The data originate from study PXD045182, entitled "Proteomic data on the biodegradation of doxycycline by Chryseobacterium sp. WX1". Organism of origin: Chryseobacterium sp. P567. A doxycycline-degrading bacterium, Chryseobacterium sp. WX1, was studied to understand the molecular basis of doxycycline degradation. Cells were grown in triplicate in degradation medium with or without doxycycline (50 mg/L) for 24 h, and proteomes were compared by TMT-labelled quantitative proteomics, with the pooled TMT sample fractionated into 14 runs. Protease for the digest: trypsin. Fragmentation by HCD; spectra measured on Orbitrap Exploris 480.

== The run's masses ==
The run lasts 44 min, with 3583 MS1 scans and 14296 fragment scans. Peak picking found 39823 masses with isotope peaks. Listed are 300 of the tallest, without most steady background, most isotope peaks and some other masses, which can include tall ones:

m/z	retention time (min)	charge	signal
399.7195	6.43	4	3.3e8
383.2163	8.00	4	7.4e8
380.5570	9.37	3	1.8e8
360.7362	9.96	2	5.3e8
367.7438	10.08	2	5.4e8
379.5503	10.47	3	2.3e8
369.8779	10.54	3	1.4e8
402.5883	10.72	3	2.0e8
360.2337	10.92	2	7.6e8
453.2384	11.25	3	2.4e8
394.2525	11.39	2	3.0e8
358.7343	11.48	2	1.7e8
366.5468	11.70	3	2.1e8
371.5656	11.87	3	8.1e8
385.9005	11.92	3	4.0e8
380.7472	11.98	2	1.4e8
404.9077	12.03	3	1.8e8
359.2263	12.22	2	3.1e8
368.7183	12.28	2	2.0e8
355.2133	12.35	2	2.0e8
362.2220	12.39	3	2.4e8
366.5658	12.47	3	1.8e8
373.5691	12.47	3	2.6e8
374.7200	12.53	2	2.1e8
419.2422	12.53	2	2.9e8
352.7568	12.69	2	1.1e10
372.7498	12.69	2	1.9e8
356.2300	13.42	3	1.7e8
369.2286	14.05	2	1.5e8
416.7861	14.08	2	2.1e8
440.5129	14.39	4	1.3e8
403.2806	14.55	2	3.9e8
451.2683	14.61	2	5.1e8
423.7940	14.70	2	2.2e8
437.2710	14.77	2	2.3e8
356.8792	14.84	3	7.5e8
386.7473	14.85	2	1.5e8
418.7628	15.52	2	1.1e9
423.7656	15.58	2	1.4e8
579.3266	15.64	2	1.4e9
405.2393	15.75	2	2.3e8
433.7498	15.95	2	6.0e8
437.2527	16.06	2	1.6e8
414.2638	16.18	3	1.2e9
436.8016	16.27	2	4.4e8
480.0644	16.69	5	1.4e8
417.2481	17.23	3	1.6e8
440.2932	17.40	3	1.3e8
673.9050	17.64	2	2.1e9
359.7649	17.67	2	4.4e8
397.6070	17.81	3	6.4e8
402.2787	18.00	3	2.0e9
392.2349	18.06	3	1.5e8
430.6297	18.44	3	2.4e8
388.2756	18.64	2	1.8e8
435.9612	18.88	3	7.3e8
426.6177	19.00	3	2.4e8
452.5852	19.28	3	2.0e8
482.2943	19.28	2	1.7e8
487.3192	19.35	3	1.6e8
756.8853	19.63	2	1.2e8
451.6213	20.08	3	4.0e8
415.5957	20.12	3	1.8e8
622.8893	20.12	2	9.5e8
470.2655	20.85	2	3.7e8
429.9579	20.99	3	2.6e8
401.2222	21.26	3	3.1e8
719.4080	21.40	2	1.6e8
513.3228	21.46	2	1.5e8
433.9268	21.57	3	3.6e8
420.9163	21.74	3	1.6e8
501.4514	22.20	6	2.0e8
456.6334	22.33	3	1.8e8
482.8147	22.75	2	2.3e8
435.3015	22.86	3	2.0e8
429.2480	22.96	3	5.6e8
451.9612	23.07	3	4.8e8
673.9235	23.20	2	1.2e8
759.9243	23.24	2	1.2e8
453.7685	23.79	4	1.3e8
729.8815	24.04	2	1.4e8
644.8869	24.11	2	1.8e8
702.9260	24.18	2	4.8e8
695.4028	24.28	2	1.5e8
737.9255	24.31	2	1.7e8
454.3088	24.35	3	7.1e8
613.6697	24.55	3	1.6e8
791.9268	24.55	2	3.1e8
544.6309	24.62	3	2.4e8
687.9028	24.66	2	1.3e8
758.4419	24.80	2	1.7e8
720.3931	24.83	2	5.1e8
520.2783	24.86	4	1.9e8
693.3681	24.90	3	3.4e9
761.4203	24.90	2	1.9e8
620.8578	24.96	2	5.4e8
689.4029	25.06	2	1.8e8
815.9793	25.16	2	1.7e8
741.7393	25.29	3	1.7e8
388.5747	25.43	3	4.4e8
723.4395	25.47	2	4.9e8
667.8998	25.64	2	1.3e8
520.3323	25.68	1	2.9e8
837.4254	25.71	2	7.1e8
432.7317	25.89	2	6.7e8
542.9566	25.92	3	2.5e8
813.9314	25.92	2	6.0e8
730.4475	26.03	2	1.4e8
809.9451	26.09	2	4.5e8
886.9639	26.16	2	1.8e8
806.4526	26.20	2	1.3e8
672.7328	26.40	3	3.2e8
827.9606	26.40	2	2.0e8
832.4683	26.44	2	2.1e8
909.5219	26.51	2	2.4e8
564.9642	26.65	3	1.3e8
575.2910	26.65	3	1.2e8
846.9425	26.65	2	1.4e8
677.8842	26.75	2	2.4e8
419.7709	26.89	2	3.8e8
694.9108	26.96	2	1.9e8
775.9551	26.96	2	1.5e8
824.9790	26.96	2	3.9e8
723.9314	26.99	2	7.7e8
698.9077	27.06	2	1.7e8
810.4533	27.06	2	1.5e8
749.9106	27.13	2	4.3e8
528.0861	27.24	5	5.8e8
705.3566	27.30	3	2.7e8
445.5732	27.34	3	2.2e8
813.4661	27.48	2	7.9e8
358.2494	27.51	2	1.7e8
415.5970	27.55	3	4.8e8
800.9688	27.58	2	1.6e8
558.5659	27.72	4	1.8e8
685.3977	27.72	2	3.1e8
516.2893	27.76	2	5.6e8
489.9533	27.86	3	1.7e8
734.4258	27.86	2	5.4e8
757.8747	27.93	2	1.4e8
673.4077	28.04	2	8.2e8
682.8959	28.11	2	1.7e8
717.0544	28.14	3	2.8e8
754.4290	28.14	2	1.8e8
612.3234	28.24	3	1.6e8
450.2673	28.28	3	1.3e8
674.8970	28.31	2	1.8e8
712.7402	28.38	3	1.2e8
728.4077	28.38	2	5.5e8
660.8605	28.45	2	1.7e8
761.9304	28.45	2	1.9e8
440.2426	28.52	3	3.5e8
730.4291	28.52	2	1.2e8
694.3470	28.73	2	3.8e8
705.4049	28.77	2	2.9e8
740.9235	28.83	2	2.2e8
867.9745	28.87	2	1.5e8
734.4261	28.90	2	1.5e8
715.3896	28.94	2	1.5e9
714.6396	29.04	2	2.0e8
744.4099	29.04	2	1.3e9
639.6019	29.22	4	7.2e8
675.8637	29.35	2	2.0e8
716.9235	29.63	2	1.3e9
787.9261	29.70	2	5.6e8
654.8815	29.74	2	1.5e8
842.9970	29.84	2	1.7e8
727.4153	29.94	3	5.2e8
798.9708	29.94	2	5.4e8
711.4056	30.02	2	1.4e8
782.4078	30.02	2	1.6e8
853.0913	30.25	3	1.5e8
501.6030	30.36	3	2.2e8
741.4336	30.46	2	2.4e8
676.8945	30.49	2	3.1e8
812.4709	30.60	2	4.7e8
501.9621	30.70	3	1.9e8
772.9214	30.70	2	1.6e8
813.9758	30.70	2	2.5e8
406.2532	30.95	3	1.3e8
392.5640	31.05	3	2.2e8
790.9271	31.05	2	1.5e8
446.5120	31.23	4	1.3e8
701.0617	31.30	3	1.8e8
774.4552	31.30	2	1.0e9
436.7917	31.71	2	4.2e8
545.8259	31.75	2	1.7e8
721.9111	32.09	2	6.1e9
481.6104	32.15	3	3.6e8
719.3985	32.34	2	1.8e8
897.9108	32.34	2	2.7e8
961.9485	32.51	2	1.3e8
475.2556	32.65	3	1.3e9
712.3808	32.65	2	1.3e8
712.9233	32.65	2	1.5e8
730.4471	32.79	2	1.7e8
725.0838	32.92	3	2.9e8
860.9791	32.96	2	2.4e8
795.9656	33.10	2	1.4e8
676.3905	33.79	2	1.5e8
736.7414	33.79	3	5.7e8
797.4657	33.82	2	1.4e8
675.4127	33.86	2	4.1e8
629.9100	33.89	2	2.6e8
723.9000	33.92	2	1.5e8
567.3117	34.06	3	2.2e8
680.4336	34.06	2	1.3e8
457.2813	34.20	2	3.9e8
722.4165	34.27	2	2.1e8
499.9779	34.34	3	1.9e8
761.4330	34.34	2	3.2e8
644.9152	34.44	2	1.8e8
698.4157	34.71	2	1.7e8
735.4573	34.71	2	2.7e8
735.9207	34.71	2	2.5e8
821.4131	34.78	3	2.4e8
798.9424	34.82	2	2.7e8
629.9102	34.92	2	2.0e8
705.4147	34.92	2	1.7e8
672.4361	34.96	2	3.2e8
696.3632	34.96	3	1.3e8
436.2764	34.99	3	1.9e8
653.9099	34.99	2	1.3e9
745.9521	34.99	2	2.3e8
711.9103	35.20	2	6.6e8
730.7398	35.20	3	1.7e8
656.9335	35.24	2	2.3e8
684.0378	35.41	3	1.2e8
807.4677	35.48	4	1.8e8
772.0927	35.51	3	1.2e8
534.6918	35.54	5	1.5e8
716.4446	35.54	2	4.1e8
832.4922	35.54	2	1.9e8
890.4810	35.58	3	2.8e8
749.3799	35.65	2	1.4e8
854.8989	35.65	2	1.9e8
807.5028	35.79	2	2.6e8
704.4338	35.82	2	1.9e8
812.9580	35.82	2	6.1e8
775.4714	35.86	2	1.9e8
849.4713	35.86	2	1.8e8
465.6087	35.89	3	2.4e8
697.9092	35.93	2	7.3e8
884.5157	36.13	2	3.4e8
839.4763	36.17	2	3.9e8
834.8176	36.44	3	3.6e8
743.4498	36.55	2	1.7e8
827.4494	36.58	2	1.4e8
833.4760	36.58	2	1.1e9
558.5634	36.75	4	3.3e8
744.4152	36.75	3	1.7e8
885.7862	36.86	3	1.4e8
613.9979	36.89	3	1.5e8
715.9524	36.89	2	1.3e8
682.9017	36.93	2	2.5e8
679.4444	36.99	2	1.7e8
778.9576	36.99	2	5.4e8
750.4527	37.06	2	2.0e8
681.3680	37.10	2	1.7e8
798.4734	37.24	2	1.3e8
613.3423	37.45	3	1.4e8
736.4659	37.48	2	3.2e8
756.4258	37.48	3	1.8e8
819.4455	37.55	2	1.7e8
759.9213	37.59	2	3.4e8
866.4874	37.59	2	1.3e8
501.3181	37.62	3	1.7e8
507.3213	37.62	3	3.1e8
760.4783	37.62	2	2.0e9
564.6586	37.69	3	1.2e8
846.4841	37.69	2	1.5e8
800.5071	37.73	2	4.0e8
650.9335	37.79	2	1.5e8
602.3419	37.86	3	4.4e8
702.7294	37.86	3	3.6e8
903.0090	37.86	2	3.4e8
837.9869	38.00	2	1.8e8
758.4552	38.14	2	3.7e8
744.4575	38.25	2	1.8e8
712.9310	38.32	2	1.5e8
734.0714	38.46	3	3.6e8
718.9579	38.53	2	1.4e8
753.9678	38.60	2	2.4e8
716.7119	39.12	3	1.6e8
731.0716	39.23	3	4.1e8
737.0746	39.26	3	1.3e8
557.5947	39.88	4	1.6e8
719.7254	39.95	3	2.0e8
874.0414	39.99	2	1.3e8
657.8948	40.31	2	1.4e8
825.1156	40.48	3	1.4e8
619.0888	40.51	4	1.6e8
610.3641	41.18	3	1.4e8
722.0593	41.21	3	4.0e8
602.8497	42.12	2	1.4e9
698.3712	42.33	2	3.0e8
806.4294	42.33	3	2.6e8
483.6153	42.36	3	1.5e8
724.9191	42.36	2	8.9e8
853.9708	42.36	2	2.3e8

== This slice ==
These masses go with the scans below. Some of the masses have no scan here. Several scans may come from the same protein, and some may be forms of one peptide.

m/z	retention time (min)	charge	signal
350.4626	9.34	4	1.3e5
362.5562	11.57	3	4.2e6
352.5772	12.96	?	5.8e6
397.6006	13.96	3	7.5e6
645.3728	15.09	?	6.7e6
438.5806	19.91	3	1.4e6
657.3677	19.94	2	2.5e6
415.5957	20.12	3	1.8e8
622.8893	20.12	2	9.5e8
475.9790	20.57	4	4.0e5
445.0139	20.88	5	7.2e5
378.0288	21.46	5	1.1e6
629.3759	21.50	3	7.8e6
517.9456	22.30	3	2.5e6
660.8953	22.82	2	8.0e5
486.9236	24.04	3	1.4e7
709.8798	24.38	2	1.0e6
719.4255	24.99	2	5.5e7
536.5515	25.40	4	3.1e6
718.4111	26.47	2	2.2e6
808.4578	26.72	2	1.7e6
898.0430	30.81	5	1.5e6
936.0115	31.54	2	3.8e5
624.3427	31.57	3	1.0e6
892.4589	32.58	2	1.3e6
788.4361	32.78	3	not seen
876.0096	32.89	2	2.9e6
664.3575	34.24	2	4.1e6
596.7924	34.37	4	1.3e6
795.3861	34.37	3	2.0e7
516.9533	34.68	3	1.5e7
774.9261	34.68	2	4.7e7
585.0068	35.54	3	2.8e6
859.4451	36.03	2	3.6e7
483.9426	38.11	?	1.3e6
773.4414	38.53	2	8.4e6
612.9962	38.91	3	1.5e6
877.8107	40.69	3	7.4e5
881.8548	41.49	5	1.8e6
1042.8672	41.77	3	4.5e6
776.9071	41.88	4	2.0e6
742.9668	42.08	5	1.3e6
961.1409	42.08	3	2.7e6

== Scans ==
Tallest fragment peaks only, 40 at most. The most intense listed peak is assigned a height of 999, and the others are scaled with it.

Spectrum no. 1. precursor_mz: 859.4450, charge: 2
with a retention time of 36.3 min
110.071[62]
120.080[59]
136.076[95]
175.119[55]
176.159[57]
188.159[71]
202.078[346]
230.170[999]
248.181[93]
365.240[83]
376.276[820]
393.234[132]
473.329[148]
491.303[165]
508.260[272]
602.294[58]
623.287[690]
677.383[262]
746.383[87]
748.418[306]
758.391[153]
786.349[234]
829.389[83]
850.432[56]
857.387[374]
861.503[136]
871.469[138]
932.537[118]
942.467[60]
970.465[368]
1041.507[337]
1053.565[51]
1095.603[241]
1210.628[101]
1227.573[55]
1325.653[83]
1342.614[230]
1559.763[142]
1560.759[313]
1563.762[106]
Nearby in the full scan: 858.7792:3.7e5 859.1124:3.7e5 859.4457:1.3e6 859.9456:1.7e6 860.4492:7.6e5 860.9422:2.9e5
Peptide matches: {"(tmt)-YDDYALAWDK(tmt)": "almost certain, 99%"}
Assigned peaks:
Imm-Y 136.08
intact tag 230.17
a1 365.24
y1 376.28
b1 393.23
y2 491.30
b2 508.26
b3 623.29
y3 677.38
y4 748.42
b4 786.35
a5 829.39
precursor-H2O++ 850.43
b5 857.39
y5 861.50
y6 932.54
b6 970.47
b7 1041.51
y7 1095.60
y8 1210.63
y9 1325.65
b9 1342.61

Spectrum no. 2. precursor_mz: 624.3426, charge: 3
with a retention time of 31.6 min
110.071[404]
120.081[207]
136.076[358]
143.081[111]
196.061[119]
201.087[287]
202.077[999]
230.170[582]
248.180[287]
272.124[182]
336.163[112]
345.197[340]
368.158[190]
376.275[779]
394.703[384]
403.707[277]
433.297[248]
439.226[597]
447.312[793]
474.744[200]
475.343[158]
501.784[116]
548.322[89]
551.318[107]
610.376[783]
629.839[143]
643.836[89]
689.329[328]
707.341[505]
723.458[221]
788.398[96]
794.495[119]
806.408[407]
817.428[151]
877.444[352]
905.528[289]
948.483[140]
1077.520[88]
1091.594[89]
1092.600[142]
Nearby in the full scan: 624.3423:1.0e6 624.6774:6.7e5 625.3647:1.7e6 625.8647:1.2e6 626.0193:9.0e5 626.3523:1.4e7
Peptide matches: {"(tmt)-SSN(deam)TSVAAEALYAK(tmt)": "highly likely, 95%"}
Assigned peaks:
Imm-Y 136.08
internal-AA 143.08
internal-AE 201.09
intact tag 230.17
internal-AAE 272.12
y1 376.28
y2 447.31
y3 610.38
b5-H2O 689.33
b5 707.34
y4 723.46
b6-H2O 788.40
y5 794.50
b6 806.41
b7 877.44
y6-H2O 905.53
b8 948.48
b9 1077.52

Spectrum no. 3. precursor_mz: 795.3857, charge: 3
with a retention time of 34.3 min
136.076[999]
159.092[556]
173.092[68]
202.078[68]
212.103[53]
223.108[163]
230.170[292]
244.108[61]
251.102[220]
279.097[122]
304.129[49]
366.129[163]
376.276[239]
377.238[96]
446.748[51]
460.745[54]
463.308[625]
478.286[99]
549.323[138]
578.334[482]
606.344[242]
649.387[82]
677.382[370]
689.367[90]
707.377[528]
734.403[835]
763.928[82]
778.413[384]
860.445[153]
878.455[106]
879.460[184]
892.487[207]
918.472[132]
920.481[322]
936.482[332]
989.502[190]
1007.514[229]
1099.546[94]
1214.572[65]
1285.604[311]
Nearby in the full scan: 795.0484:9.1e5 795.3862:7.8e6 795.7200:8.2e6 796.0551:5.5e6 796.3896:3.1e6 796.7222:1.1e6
Peptide matches: {"(tmt)-FTAGAGWSYDYGTAEDSK(tmt)": "almost certain, 99%"}
Assigned peaks:
Imm-Y 136.08
Imm-W 159.09
internal-TA 173.09
internal-SY-CO 223.11
intact tag 230.17
internal-GW 244.11
internal-SY 251.10
internal-YD 279.10
internal-SYD 366.13
y1 376.28
b1 377.24
y2 463.31
b2 478.29
b3 549.32
y3 578.33
b4 606.34
a5 649.39
b5 677.38
y4-H2O 689.37
y4 707.38
b6 734.40
y5 778.41
y6 879.46
a7 892.49
y7-H2O 918.47
b7 920.48
y7 936.48
b8-H2O 989.50
b8 1007.51
y8 1099.55
y9 1214.57
b10 1285.60

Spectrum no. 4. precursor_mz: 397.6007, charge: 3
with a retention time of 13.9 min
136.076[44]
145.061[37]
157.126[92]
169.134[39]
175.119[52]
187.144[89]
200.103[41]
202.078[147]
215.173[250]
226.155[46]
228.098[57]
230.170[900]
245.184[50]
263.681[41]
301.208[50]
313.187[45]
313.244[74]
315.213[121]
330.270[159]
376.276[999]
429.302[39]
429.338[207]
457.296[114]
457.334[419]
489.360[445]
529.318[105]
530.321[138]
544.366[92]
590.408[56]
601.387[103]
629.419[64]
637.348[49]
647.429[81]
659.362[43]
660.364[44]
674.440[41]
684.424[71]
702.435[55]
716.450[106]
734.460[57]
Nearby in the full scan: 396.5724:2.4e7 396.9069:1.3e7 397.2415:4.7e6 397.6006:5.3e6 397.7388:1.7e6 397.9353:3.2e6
Peptide matches: {"K(tmt)VSGTLK(tmt)": "more likely than not, 80%"}
Assigned peaks:
internal-SG 145.06
intact tag 230.17
y2++ 245.18
b3-H2O++ 263.68
y4-H2O++ 315.21
a1 330.27
y1 376.28
a2 429.34
b2 457.33
y2 489.36
b3 544.37
y3 590.41
b4 601.39
y4-H2O 629.42
y4 647.43
a5 674.44
b5-H2O 684.42
b5 702.44
y5-H2O 716.45
y5 734.46

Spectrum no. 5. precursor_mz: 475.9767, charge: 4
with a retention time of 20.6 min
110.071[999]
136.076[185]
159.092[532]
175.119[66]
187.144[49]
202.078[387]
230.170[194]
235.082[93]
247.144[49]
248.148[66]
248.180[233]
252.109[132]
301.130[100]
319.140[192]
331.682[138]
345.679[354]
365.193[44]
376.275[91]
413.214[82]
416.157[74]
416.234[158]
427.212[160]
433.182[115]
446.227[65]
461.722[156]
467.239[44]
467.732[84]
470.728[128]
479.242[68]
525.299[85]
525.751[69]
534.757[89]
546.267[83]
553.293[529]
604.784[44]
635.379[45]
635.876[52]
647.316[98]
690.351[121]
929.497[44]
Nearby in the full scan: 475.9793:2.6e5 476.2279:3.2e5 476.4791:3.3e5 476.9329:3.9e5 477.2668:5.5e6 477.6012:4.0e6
Peptide matches: {"(tmt)-GEHHYSQWTINHY": "almost certain, 99%"}
Assigned peaks:
Imm-H 110.07
Imm-Y 136.08
Imm-W 159.09
intact tag 230.17
internal-NH 252.11
y2-H2O 301.13
y2 319.14
b4++ 345.68
internal-INH 365.19
y3-NH3 416.16
b2 416.23
b5++ 427.21
y3 433.18
b6-H2O++ 461.72
b6++ 470.73
a3 525.30
b7-H2O++ 525.75
b7++ 534.76
y4 546.27
b3 553.29
y5 647.32
b4 690.35

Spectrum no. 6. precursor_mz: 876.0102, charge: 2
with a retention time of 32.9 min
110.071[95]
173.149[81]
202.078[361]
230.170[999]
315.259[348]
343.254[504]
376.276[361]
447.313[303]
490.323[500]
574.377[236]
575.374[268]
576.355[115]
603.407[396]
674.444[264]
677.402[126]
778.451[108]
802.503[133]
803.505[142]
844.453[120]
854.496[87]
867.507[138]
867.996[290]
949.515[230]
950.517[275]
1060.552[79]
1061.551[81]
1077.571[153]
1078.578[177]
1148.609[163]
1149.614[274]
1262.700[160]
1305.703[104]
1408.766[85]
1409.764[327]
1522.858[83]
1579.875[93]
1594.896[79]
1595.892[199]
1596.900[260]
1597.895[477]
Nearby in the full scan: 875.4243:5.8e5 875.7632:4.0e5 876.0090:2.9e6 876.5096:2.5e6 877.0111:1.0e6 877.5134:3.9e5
Peptide matches: {"(tmt)-IFIAQGNTTEAK(tmt)": "almost certain, 99%"}
Assigned peaks:
intact tag 230.17
a1 315.26
b1 343.25
y1 376.28
y2 447.31
b2 490.32
y3 576.36
b3 603.41
b4 674.44
y4 677.40
y5 778.45
b5 802.50
y7 949.52
y7 isotope 950.52
y8-NH3 1060.55
y8-NH3 isotope 1061.55
y8 1077.57
y8 isotope 1078.58
y9 1148.61
y11 1408.77

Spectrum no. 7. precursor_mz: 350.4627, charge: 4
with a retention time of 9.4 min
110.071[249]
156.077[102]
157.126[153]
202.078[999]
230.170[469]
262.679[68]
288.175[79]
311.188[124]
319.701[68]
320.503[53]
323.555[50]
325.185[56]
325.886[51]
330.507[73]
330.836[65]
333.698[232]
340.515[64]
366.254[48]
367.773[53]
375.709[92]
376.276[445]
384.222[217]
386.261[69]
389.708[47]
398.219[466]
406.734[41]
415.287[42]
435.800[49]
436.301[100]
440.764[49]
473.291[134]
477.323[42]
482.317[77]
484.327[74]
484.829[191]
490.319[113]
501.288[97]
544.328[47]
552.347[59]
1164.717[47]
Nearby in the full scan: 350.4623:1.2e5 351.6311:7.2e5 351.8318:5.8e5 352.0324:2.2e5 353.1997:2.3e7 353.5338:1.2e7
Peptide matches: none found

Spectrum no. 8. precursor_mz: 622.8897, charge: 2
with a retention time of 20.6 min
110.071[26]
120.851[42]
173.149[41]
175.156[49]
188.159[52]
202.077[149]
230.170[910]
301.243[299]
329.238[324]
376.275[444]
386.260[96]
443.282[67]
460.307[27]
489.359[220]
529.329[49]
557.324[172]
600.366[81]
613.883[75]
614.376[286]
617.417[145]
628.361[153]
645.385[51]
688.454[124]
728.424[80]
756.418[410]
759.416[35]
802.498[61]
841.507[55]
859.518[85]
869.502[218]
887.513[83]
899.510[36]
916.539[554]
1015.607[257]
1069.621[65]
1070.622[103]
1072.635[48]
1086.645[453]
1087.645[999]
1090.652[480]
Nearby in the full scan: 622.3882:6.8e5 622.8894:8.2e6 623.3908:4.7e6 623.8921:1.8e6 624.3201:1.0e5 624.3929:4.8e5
Peptide matches: {"(tmt)-VGGNAQIK(tmt)": "almost certain, 99%"}
Assigned peaks:
intact tag 230.17
a1 301.24
b1 329.24
y1 376.28
b2 386.26
b3 443.28
y2 489.36
a4 529.33
b4 557.32
a5 600.37
precursor-H2O++ 613.88
precursor-NH3++ 614.38
y3 617.42
b5 628.36
y4 688.45
a6 728.42
b6 756.42
y5 802.50
a7 841.51
y6 859.52
b7 869.50
y7-NH3 899.51
y7 916.54

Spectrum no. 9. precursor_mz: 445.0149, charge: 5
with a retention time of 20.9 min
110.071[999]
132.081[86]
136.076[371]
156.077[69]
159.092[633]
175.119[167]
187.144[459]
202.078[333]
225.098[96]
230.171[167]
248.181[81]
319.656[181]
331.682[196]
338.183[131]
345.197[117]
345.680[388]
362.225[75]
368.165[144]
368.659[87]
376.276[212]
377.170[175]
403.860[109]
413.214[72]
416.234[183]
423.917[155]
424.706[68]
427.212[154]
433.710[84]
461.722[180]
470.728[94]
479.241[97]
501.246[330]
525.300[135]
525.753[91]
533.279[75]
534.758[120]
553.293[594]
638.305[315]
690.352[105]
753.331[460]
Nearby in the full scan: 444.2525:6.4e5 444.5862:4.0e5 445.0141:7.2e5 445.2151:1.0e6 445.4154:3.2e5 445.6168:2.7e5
Compared with scan 5, this peptide measures about 320.16 Da heavier. The peaks in common include scan 5's b2, b3, b4, b4++, b5++, b6++ and b7++. Moved by the same mass: scan 5's y3 to 753.33 (y5 here).
Peptide matches: {"(tmt)-GEHHYSQWTIN(deam)HYYR": "almost certain, 99%"}
Assigned peaks:
Imm-H 110.07
Imm-Y 136.08
Imm-W 159.09
y1 175.12
intact tag 230.17
y4++ 319.66
y2 338.18
b4++ 345.68
y5-NH3++ 368.66
y5++ 377.17
b2 416.23
b5++ 427.21
y6++ 433.71
b6-H2O++ 461.72
b6++ 470.73
y3 501.25
a3 525.30
b7-H2O++ 525.75
b7++ 534.76
b3 553.29
y4 638.31
b4 690.35
y5 753.33

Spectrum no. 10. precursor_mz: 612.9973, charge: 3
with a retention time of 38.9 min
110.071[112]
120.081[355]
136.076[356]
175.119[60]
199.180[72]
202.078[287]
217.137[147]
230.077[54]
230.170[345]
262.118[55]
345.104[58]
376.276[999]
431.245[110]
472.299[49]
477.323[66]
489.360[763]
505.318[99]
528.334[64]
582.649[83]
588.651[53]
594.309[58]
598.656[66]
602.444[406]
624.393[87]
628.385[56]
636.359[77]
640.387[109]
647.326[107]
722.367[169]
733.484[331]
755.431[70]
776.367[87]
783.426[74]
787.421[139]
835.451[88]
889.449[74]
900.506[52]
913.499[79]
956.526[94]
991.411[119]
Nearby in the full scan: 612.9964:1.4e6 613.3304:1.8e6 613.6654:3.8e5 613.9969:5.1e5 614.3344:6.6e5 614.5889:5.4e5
Peptide matches: {"(tmt)-SNYQLLLESAQWR": "highly likely, 95%"}
Assigned peaks:
Imm-Y 136.08
y1 175.12
intact tag 230.17
b2 431.25
b3 594.31
y5 647.33
b4 722.37
y6 776.37
b5 835.45
y7 889.45

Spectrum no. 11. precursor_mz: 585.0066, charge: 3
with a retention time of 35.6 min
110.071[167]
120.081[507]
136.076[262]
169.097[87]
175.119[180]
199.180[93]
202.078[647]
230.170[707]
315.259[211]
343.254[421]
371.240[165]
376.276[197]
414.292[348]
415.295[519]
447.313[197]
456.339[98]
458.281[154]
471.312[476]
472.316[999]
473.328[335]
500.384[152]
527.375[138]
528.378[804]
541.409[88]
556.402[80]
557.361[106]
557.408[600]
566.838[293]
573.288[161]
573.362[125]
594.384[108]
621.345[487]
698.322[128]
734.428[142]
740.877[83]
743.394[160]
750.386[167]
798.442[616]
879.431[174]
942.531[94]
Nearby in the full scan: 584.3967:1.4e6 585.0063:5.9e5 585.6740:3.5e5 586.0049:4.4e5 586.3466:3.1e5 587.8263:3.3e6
Peptide matches: {"(tmt)-YLDLFNERPK(tmt)": "more likely than not, 65%"}
Assigned peaks:
Imm-F 120.08
Imm-Y 136.08
intact tag 230.17
y1 376.28
y2 473.33
y7++ 566.84
b3 621.35
b4 734.43

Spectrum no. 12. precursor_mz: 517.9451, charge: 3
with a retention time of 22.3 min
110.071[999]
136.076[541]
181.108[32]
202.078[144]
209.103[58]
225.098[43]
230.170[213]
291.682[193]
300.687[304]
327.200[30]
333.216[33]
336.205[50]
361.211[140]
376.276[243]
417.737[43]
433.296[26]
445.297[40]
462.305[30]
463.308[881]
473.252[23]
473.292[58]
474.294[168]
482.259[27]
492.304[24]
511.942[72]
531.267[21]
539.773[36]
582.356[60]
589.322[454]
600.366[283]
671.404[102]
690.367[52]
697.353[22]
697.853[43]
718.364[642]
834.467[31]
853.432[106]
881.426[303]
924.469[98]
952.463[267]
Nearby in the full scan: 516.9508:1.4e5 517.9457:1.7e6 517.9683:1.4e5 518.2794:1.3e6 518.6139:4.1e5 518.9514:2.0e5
Peptide matches: {"(tmt)-MLN(deam)EYAHSK(tmt)": "almost certain, 99%"}
Assigned peaks:
Imm-H 110.07
Imm-Y 136.08
internal-AH-CO 181.11
internal-AH 209.10
internal-HS 225.10
intact tag 230.17
y3-H2O++ 291.68
y3++ 300.69
y4-H2O++ 327.20
a1 333.22
y4++ 336.21
b1 361.21
y1 376.28
y5++ 417.74
y2-H2O 445.30
y2 463.31
y6-H2O++ 473.25
b2 474.29
y6++ 482.26
precursor-H2O+++ 511.94
y7++ 539.77
y3-H2O 582.36
b3 589.32
y3 600.37
y4 671.40
a4 690.37
b4 718.36
y5 834.47
a5 853.43
b5 881.43
a6 924.47
b6 952.46

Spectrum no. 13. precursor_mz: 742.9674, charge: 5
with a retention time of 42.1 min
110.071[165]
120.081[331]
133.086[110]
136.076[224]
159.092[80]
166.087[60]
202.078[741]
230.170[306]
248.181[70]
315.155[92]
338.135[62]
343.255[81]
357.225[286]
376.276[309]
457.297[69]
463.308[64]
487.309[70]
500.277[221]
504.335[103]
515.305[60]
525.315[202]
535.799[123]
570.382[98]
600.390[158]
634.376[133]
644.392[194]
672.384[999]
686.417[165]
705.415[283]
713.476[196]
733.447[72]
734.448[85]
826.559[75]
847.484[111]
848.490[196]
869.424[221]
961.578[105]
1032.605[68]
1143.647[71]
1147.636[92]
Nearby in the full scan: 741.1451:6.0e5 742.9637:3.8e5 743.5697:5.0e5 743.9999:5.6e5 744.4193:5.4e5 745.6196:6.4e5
Peptide matches: {"(tmt)-SIGFAVADGPEIEDDWHNFTALNLPEYHPAR": "about even, 60%", "(tmt)-LETGFENISYSFRGQERMMDYWHIDK(tmt)": "less likely, 10%"}
Assigned peaks under the best match:
Imm-H 110.07
Imm-F 120.08
Imm-Y 136.08
Imm-W 159.09
intact tag 230.17
b3 487.31
b4 634.38
b5 705.42
y7 869.42

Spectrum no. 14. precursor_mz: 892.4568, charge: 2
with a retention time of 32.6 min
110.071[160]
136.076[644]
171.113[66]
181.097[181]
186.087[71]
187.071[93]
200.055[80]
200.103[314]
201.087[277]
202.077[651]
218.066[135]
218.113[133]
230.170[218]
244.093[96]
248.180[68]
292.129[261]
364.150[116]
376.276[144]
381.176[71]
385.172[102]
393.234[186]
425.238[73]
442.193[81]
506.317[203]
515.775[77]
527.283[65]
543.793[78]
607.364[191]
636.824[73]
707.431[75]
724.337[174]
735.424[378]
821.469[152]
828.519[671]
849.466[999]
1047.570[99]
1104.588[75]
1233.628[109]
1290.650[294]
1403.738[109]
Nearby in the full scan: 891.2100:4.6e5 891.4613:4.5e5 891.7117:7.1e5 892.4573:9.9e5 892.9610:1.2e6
Peptide matches: {"(tmt)-YLTQNPTGEGLYQA": "almost certain, 99%"}
Assigned peaks:
Imm-Y 136.08
internal-GL 171.11
internal-GE 187.07
y2-H2O 200.10
y2-NH3 201.09
y2 218.11
intact tag 230.17
internal-GEG 244.09
internal-YQ 292.13
y3-NH3 364.15
y3 381.18
internal-PTGE 385.17
b1 393.23
internal-PTGEG 442.19
b2 506.32
b3 607.36
a4 707.43
b4 735.42
a5 821.47
b5 849.47
b7 1047.57
b8 1104.59
b9 1233.63
b10 1290.65
b11 1403.74

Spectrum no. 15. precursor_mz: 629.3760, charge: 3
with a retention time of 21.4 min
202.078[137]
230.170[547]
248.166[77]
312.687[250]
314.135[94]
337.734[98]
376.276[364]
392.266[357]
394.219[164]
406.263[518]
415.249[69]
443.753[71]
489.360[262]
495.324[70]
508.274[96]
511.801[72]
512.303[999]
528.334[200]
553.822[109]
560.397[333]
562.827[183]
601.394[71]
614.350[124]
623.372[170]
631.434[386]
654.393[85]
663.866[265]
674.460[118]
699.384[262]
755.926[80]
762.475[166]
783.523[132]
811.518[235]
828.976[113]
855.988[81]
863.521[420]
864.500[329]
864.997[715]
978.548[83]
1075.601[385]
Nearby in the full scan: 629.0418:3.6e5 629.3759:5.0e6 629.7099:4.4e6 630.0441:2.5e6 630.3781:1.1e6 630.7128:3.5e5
Peptide matches: {"(tmt)-SK(tmt)HPDTMAAIK(tmt)": "almost certain, 99%"}
Assigned peaks:
intact tag 230.17
internal-PDT 314.14
b2++ 337.73
y1 376.28
b3++ 406.26
y2 489.36
internal-K(tmt)H 495.32
b5++ 512.30
b6-H2O++ 553.82
y3 560.40
b6++ 562.83
precursor-H2O+++ 623.37
y4 631.43
b8++ 663.87
b2 674.46
b9++ 699.38
b10++ 755.93
y5 762.48
a3 783.52
b3 811.52
y6 863.52
y7 978.55
y8 1075.60

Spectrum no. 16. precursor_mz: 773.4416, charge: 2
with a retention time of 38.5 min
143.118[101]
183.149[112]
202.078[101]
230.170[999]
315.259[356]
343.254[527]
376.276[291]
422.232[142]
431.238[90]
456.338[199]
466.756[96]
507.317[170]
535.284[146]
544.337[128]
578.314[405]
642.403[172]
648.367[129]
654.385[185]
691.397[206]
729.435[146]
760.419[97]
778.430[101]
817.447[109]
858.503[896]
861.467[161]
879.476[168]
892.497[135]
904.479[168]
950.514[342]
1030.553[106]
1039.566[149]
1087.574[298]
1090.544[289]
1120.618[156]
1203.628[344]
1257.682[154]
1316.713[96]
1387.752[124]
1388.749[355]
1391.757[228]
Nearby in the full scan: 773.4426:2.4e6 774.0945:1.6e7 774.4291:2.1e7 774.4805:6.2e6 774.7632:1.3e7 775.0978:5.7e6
Peptide matches: {"(tmt)-IIGESYFMK(tmt)": "almost certain, 99%"}
Assigned peaks:
intact tag 230.17
a1 315.26
b1 343.25
y1 376.28
b2 456.34
y2 507.32
b4 642.40
y3 654.39
b5 729.44
y4 817.45
b6 892.50
y5 904.48
b7 1039.57
y7 1090.54
y8 1203.63

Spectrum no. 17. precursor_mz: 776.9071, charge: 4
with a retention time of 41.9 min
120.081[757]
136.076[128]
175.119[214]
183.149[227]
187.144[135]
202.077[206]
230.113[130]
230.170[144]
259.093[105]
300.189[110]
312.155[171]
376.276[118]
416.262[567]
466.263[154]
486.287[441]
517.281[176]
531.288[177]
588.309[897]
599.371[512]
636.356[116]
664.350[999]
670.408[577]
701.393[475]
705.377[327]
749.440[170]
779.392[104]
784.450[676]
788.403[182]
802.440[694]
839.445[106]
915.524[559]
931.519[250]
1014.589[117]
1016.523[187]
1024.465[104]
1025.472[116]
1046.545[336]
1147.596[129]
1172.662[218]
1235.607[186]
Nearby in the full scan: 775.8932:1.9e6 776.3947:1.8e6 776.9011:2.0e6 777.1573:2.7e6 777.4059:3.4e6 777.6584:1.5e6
Peptide matches: {"(tmt)-QQLANFDTQSNVEEVGTVLTIGDGIAR": "almost certain, 99%"}
Assigned peaks:
Imm-F 120.08
y1 175.12
internal-TQ 230.11
intact tag 230.17
internal-EE 259.09
y4 416.26
b2 486.29
y5 531.29
y6 588.31
b3 599.37
b4 670.41
y7 701.39
b5 784.45
y8 802.44
y9 915.52
b6 931.52
y10 1014.59
b7 1046.55
b8 1147.60
y12 1172.66

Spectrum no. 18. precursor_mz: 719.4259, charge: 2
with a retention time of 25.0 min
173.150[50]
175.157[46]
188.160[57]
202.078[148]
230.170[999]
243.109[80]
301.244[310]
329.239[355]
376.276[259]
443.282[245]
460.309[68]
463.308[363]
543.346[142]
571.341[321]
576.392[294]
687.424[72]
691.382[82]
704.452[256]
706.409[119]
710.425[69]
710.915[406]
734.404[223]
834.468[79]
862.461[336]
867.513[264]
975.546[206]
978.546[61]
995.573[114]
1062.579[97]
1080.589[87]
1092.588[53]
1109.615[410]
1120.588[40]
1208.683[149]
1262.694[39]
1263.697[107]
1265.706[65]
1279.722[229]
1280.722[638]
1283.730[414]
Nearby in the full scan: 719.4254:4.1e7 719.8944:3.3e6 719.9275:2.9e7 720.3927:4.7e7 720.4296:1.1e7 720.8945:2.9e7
Peptide matches: {"(tmt)-VNQYQLSK(tmt)": "almost certain, 99%"}
Assigned peaks:
intact tag 230.17
internal-NQ 243.11
a1 301.24
b1 329.24
y1 376.28
b2 443.28
y2 463.31
a3 543.35
b3 571.34
y3 576.39
y4-NH3 687.42
y4 704.45
a4 706.41
precursor-H2O++ 710.43
precursor-NH3++ 710.92
b4 734.40
a5 834.47
b5 862.46
y5 867.51
b6 975.55
y6-NH3 978.55
y6 995.57
b7 1062.58
y7-NH3 1092.59
y7 1109.62

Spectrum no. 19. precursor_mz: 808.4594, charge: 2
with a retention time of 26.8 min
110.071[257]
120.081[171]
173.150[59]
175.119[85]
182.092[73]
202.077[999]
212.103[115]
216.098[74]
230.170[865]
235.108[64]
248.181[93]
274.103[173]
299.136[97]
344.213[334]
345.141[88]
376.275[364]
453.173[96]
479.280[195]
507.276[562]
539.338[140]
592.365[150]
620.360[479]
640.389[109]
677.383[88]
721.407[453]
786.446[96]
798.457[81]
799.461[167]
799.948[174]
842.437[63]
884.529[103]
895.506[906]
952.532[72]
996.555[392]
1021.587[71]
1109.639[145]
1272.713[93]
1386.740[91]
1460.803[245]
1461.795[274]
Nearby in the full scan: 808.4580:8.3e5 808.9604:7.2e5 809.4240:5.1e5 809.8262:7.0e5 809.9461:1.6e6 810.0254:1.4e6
Peptide matches: {"(tmt)-NYITPGTTYK(tmt)": "almost certain, 99%"}
Assigned peaks:
intact tag 230.17
b1 344.21
y1 376.28
a2 479.28
b2 507.28
y2 539.34
a3 592.37
b3 620.36
y3 640.39
b4 721.41
y5 798.46
precursor-NH3++ 799.95
y6 895.51
y7 996.56
y8 1109.64
y9 1272.71

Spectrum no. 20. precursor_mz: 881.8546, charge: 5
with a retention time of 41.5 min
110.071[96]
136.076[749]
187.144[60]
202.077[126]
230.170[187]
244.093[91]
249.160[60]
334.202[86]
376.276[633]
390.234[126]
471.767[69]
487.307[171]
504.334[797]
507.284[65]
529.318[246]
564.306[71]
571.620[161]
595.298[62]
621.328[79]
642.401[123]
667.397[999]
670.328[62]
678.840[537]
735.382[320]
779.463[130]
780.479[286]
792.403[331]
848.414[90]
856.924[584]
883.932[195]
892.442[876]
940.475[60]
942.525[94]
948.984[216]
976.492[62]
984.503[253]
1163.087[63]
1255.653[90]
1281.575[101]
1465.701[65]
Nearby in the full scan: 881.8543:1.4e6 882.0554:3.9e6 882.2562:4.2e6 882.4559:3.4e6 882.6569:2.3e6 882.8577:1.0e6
Peptide matches: {"(tmt)-LADIHYANNDLNEAIAIYDK(tmt)NEDATDYTLYQK(tmt)": "almost certain, 99%"}
Assigned peaks:
Imm-H 110.07
Imm-Y 136.08
intact tag 230.17
internal-NE 244.09
y3++ 334.20
y1 376.28
b5++ 390.23
b6++ 471.77
y2-NH3 487.31
y2 504.33
b7++ 507.28
b3 529.32
b8++ 564.31
b9++ 621.33
b4 642.40
y3 667.40
b10-NH3++ 670.33
b10++ 678.84
b11++ 735.38
b5 779.46
y4 780.48
b12++ 792.40
b13-NH3++ 848.41
b13++ 856.92
b14-NH3++ 883.93
b14++ 892.44
b15-NH3++ 940.48
b6 942.53
b15++ 948.98
b16++ 984.50
y15++ 1163.09

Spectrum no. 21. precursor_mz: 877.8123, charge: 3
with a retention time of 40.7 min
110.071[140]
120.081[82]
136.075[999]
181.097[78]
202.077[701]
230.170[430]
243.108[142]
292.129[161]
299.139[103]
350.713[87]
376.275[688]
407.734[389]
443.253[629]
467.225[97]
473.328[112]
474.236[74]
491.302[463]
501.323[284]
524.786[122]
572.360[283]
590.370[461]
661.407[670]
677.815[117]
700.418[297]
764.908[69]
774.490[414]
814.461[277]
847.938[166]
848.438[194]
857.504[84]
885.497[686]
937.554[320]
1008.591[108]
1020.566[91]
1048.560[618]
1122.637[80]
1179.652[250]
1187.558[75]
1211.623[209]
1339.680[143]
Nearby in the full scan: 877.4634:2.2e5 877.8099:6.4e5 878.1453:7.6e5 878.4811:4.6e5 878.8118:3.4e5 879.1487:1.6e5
Peptide matches: {"(tmt)-SALAQNAYYQLGNAYLAVDK(tmt)": "almost certain, 99%"}
Assigned peaks:
Imm-Y 136.08
intact tag 230.17
internal-QN 243.11
internal-YQ 292.13
y1 376.28
a3 473.33
y2 491.30
b3 501.32
b4 572.36
y3 590.37
y4 661.41
b5 700.42
y5 774.49
b6 814.46
a7 857.50
b7 885.50
y6 937.55
y7 1008.59
a8 1020.57
b8 1048.56
y8 1122.64
y9 1179.65
b9 1211.62
b10 1339.68

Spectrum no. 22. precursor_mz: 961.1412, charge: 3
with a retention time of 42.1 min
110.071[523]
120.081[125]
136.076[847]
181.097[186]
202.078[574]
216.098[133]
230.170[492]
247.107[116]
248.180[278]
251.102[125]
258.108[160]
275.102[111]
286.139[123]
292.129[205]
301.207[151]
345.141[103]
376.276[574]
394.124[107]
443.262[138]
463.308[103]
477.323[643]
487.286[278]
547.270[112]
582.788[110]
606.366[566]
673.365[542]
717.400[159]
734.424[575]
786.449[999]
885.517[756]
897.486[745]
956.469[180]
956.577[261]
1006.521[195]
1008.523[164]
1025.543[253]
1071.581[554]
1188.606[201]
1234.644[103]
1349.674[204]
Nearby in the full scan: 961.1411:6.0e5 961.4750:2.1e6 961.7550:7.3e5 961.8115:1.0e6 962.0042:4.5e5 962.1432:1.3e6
Peptide matches: {"(tmt)-AWWIVADYDSQEYQYQETK(tmt)": "almost certain, 99%"}
Assigned peaks:
Imm-Y 136.08
internal-SQ 216.10
intact tag 230.17
internal-QE 258.11
internal-VAD 286.14
internal-YQ 292.13
b1 301.21
internal-SQE 345.14
y1 376.28
internal-DYD 394.12
y2 477.32
b2 487.29
y3 606.37
b3 673.37
y4-NH3 717.40
y4 734.42
b4 786.45
b5 885.52
y5 897.49
y6-NH3 1008.52
y6 1025.54
b7 1071.58
y7 1188.61
b8 1234.64
b9 1349.67

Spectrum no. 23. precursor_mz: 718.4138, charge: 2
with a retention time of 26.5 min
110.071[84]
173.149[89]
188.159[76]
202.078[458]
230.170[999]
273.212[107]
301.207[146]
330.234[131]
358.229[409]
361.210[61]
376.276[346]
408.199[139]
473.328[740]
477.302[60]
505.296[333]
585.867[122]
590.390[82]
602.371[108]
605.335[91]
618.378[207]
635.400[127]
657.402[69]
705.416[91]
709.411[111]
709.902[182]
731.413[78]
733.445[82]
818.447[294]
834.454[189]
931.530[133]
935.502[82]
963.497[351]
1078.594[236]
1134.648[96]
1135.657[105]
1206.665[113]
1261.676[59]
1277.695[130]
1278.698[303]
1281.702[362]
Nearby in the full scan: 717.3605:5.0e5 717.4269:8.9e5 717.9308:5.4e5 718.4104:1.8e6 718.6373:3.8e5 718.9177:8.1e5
Peptide matches: {"(tmt)-QFISEEPK(tmt)": "almost certain, 99%"}
Assigned peaks:
intact tag 230.17
a1 330.23
b1 358.23
y1 376.28
y2 473.33
a2 477.30
b2 505.30
a3 590.39
y3 602.37
b3 618.38
b4 705.42
precursor-H2O++ 709.41
precursor-NH3++ 709.90
y4 731.41
y5 818.45
b5 834.45
y6 931.53
a6 935.50
b6 963.50
y7 1078.59

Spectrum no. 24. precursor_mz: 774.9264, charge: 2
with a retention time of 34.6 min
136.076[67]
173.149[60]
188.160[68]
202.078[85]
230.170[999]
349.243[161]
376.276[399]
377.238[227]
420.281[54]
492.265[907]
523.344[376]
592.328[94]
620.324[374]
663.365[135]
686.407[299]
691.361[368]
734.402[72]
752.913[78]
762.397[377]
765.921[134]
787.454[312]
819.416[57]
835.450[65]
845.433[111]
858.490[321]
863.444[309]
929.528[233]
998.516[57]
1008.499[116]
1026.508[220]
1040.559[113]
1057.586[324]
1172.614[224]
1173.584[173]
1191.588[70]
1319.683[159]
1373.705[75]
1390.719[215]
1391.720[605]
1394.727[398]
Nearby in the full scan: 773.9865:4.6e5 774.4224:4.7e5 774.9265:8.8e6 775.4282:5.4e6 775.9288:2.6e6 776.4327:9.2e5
Peptide matches: {"(tmt)-FDQAATYFK(tmt)": "almost certain, 99%"}
Assigned peaks:
Imm-Y 136.08
intact tag 230.17
a1 349.24
y1 376.28
b1 377.24
b2 492.27
y2 523.34
a3 592.33
b3 620.32
a4 663.37
y3 686.41
b4 691.36
a5 734.40
b5 762.40
precursor-H2O++ 765.92
y4 787.45
a6 835.45
b6-H2O 845.43
y5 858.49
b6 863.44
y6 929.53
a7 998.52
b7-H2O 1008.50
b7 1026.51
y7-NH3 1040.56
y7 1057.59
y8 1172.61
b8 1173.58

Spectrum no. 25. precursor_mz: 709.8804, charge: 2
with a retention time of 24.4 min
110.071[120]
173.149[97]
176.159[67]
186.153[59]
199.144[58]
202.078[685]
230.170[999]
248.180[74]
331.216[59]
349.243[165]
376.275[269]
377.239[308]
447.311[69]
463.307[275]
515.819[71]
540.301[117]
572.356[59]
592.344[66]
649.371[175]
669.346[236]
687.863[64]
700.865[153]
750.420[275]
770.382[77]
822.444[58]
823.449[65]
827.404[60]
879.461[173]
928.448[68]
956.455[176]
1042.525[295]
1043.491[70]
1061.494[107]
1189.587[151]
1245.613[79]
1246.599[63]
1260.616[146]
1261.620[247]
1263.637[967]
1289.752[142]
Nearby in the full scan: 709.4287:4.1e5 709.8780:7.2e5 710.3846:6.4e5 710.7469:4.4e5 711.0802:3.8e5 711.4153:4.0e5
Peptide matches: {"(tmt)-FYETGESK(tmt)": "almost certain, 99%"}
Assigned peaks:
intact tag 230.17
a1 349.24
y1 376.28
b1 377.24
y2 463.31
b2 540.30
y3 592.34
y4 649.37
b3 669.35
y5 750.42
y6 879.46
b6 956.46
y7 1042.53
b7 1043.49

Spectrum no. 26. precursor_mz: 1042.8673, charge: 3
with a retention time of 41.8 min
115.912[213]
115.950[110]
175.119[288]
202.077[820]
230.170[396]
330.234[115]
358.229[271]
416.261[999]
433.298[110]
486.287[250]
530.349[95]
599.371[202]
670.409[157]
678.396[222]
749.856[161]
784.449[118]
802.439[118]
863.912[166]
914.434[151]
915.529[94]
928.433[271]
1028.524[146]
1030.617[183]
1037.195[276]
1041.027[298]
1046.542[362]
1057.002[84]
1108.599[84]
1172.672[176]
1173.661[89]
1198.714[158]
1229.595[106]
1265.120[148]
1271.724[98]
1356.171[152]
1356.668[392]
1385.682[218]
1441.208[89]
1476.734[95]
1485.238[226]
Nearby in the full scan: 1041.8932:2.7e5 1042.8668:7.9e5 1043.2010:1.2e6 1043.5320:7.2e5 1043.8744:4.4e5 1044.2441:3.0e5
Compared with scan 17, this peptide measures about 21.98 Da heavier. Shared peaks include that scan's b4, b5, b7, y1, y4, y8, y9 and y12.
Peptide matches: {"(tmt)-QQLANFDTQSNVEEVGTVLTIGDGIAR plus a sodium ion in place of a proton (+21.982 Da), site not determined": "highly likely, 90%"}
Assigned peaks:
y1 175.12
intact tag 230.17
a1 330.23
b1 358.23
y4 416.26
b2 486.29
b3 599.37
b4 670.41
b5 784.45
y8 802.44
y9 915.53
precursor-NH3+++ 1037.20
y20++ 1041.03
b7 1046.54
y12 1172.67
y13 1271.72
b11 1476.73

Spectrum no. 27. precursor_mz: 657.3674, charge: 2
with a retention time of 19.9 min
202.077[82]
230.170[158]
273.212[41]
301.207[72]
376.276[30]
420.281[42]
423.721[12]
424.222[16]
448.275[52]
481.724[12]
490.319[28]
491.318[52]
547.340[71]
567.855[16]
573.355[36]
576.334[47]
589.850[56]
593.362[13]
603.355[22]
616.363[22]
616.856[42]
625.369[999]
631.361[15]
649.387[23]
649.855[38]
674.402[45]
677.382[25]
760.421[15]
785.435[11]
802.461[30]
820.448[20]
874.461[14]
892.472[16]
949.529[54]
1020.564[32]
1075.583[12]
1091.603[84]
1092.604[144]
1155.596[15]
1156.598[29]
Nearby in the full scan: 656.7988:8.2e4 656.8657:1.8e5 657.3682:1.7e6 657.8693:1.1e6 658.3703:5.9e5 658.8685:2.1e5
Peptide matches: {"(tmt)-AFQTM(ox)NK(tmt)": "highly likely, 90%"}
Assigned peaks:
intact tag 230.17
a1 273.21
b1 301.21
y1 376.28
a2 420.28
b2 448.28
y2 490.32
y3-CH4SO 573.36
b3 576.33
precursor-CH4SO++ 625.37
a4 649.39
y4-CH4SO 674.40
b4 677.38
b5-CH4SO 760.42
y5-CH4SO 802.46
b6-CH4SO 874.46
y6-CH4SO 949.53

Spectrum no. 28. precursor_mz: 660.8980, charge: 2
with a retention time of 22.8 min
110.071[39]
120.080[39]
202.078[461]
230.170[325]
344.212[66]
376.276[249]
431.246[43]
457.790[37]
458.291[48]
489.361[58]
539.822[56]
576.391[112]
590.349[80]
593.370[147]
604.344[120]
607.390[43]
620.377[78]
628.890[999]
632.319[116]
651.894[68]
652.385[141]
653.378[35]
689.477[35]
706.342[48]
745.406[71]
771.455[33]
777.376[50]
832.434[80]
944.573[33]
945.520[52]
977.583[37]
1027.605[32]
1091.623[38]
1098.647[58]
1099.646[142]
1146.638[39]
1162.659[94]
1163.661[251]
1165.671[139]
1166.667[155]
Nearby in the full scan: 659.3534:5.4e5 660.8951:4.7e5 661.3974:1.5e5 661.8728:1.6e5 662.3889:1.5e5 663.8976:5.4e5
Peptide matches: {"(tmt)-NSSNISIK(tmt)": "almost certain, 99%"}
Assigned peaks:
intact tag 230.17
b1 344.21
y1 376.28
b2 431.25
y2 489.36
y3 576.39
b4 632.32
precursor-H2O++ 651.89
precursor-NH3++ 652.39
y4 689.48
b5 745.41
b6 832.43
b7 945.52
y7 977.58

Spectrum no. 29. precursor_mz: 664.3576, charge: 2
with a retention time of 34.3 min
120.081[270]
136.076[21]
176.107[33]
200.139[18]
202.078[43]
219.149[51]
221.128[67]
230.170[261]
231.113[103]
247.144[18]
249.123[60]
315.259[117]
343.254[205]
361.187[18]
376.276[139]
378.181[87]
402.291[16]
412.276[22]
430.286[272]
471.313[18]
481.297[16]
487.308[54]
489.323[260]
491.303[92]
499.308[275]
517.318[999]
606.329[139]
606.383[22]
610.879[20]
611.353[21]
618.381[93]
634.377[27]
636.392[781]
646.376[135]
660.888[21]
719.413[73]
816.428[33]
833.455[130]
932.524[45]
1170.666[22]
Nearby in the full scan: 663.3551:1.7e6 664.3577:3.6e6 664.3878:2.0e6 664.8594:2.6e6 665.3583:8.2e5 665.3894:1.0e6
Peptide matches: {"FTFVNLDDK(tmt)": "almost certain, 99%"}
Assigned peaks:
Imm-F 120.08
a2 221.13
intact tag 230.17
b2-H2O 231.11
b2 249.12
internal-FVN 361.19
y1 376.28
b3-H2O 378.18
y2 491.30
y3 606.33
y4 719.41
y5-NH3 816.43
y5 833.46
y6 932.52

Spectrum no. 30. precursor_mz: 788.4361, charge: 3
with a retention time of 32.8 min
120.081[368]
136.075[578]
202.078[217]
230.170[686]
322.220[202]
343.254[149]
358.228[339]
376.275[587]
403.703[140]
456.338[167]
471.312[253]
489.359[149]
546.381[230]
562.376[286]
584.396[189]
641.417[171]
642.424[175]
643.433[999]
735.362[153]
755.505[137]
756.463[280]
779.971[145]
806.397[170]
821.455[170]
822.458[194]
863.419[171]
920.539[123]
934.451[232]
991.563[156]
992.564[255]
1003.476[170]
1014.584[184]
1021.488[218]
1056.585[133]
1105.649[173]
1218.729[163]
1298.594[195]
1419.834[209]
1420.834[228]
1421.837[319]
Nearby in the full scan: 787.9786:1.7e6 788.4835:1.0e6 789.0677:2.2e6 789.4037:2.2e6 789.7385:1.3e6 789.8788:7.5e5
Peptide matches: unknown

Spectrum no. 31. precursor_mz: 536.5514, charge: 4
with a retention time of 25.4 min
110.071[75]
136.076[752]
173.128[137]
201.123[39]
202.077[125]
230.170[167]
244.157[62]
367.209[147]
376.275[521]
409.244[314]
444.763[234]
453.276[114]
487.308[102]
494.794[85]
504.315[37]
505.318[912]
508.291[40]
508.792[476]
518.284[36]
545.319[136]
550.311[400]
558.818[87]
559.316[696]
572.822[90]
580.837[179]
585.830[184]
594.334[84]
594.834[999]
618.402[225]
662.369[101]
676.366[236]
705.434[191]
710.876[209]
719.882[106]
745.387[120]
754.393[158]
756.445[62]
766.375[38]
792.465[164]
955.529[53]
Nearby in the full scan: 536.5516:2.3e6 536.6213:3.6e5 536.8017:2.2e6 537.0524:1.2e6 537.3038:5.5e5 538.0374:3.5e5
Peptide matches: {"(tmt)-DK(tmt)DAQTAYSSLEK(tmt)": "almost certain, 99%"}
Assigned peaks:
Imm-Y 136.08
internal-SL-CO 173.13
internal-SL 201.12
intact tag 230.17
y2-H2O++ 244.16
y1 376.28
b3++ 409.24
b4++ 444.76
y2-H2O 487.31
y2 505.32
b5++ 508.79
b6-H2O++ 550.31
b6++ 559.32
b7-H2O++ 585.83
b7++ 594.83
y3 618.40
b8++ 676.37
y4 705.43
b9-H2O++ 710.88
b9++ 719.88
b10-H2O++ 754.39
y5 792.47
y6 955.53

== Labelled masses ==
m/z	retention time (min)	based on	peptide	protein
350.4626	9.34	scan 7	unknown	-
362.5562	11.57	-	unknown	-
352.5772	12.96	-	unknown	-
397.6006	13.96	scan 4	K(tmt)VSGTLK(tmt) (uncertain)	atpA, if the peptide is right
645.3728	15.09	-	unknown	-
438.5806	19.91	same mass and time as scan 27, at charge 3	(tmt)-AFQTM(ox)NK(tmt)	Glycoside hydrolase family 97 protein (A0A411DLZ4)
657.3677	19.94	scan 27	(tmt)-AFQTM(ox)NK(tmt)	Glycoside hydrolase family 97 protein (A0A411DLZ4)
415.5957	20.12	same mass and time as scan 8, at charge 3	(tmt)-VGGNAQIK(tmt)	atpA
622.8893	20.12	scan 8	(tmt)-VGGNAQIK(tmt)	atpA
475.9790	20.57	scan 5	(tmt)-GEHHYSQWTINHY	Glycoside hydrolase family 97 protein (A0A411DLZ4)
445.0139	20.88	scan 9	(tmt)-GEHHYSQWTIN(deam)HYYR	Glycoside hydrolase family 97 protein (A0A411DLZ4)
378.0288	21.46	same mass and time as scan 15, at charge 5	(tmt)-SK(tmt)HPDTMAAIK(tmt)	atpA
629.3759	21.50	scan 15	(tmt)-SK(tmt)HPDTMAAIK(tmt)	atpA
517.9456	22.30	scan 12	(tmt)-MLN(deam)EYAHSK(tmt)	Glycoside hydrolase family 97 protein (A0A411DLZ4)
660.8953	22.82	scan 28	(tmt)-NSSNISIK(tmt)	Tetratricopeptide repeat protein (A0A411DH07)
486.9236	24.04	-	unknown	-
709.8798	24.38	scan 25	(tmt)-FYETGESK(tmt)	mce
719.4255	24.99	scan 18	(tmt)-VNQYQLSK(tmt)	Tetratricopeptide repeat protein (A0A411DH07)
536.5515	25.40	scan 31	(tmt)-DK(tmt)DAQTAYSSLEK(tmt)	Tetratricopeptide repeat protein (A0A411DH07)
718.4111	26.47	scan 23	(tmt)-QFISEEPK(tmt)	mce
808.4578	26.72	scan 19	(tmt)-NYITPGTTYK(tmt)	prolyl oligopeptidase (A0A411DP54)
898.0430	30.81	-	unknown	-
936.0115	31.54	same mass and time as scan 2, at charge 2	(tmt)-SSN(deam)TSVAAEALYAK(tmt)	Tetratricopeptide repeat protein (A0A411DH07)
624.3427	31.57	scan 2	(tmt)-SSN(deam)TSVAAEALYAK(tmt)	Tetratricopeptide repeat protein (A0A411DH07)
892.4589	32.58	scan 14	(tmt)-YLTQNPTGEGLYQA	Tetratricopeptide repeat protein (A0A411DH07)
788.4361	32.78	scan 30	unknown	-
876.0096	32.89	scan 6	(tmt)-IFIAQGNTTEAK(tmt)	a variant or close relative of Tetratricopeptide repeat protein (A0A411DH07)
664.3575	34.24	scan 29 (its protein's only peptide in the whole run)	FTFVNLDDK(tmt)	TlpA family protein disulfide reductase (A0A411DTH9) (rests on one peptide)
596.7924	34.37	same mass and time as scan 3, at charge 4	(tmt)-FTAGAGWSYDYGTAEDSK(tmt)	prolyl oligopeptidase (A0A411DP54)
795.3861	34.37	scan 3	(tmt)-FTAGAGWSYDYGTAEDSK(tmt)	prolyl oligopeptidase (A0A411DP54)
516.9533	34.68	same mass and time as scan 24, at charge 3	(tmt)-FDQAATYFK(tmt)	Tetratricopeptide repeat protein (A0A411DH07)
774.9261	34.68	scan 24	(tmt)-FDQAATYFK(tmt)	Tetratricopeptide repeat protein (A0A411DH07)
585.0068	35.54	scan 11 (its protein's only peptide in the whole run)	(tmt)-YLDLFNERPK(tmt) (uncertain)	Coproporphyrinogen-III oxidase (A0A0N0IXN5), if the peptide is right (rests on one peptide)
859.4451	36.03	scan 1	(tmt)-YDDYALAWDK(tmt)	Tail-specific protease (A0A411DS04)
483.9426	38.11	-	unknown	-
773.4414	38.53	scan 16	(tmt)-IIGESYFMK(tmt)	Tetratricopeptide repeat protein (A0A411DH07)
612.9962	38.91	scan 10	(tmt)-SNYQLLLESAQWR	Tail-specific protease (A0A411DS04)
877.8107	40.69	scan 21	(tmt)-SALAQNAYYQLGNAYLAVDK(tmt)	Tetratricopeptide repeat protein (A0A411DH07)
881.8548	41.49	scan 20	(tmt)-LADIHYANNDLNEAIAIYDK(tmt)NEDATDYTLYQK(tmt)	Tetratricopeptide repeat protein (A0A411DH07)
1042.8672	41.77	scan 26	(tmt)-QQLANFDTQSNVEEVGTVLTIGDGIAR with a sodium ion in place of a proton (+21.982 Da) (unlocalised)	atpA
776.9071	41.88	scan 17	(tmt)-QQLANFDTQSNVEEVGTVLTIGDGIAR	atpA
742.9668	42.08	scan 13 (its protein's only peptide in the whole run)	(tmt)-SIGFAVADGPEIEDDWHNFTALNLPEYHPAR (uncertain)	pheS, if the peptide is right (rests on one peptide)
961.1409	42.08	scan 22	(tmt)-AWWIVADYDSQEYQYQETK(tmt)	a variant or close relative of Glycoside hydrolase family 97 protein (A0A411DLZ4)

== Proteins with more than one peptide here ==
- Scans 1 and 10: 2 peptides of Tail-specific protease (EU348_19075, A0A411DS04, Chryseobacterium indologenes). These scans cover residues 570-579 and 608-620 of its 709 residues.
- Scans 2, 6, 14, 16, 18, 20, 21, 24, 28 and 31: 10 peptides of Tetratricopeptide repeat protein (EU348_00025, A0A411DH07, Chryseobacterium indologenes) or of its close relatives.
- Scans 3 and 19: 2 peptides of prolyl oligopeptidase (EU348_13480, A0A411DP54, Chryseobacterium indologenes). These scans cover residues 403-412 and 588-605 of its 700 residues.
- Scans 5, 9, 12, 22 and 27: 5 peptides of Glycoside hydrolase family 97 protein (EU348_09380, A0A411DLZ4, Chryseobacterium indologenes) or of its close relatives.
- Scans 8, 15, 17 and 26: 3 peptides of ATP synthase subunit alpha (atpA, A0A411DI82, Chryseobacterium indologenes). These scans cover residues 15-41, 391-398 and 491-501 of its 525 residues. Scan 4 may belong here too.
- Scans 23 and 25: 2 peptides of Methylmalonyl-CoA epimerase (mce, A0A1Z3W842, Chryseobacterium indologenes). These scans cover residues 43-50 and 97-104 of its 132 residues.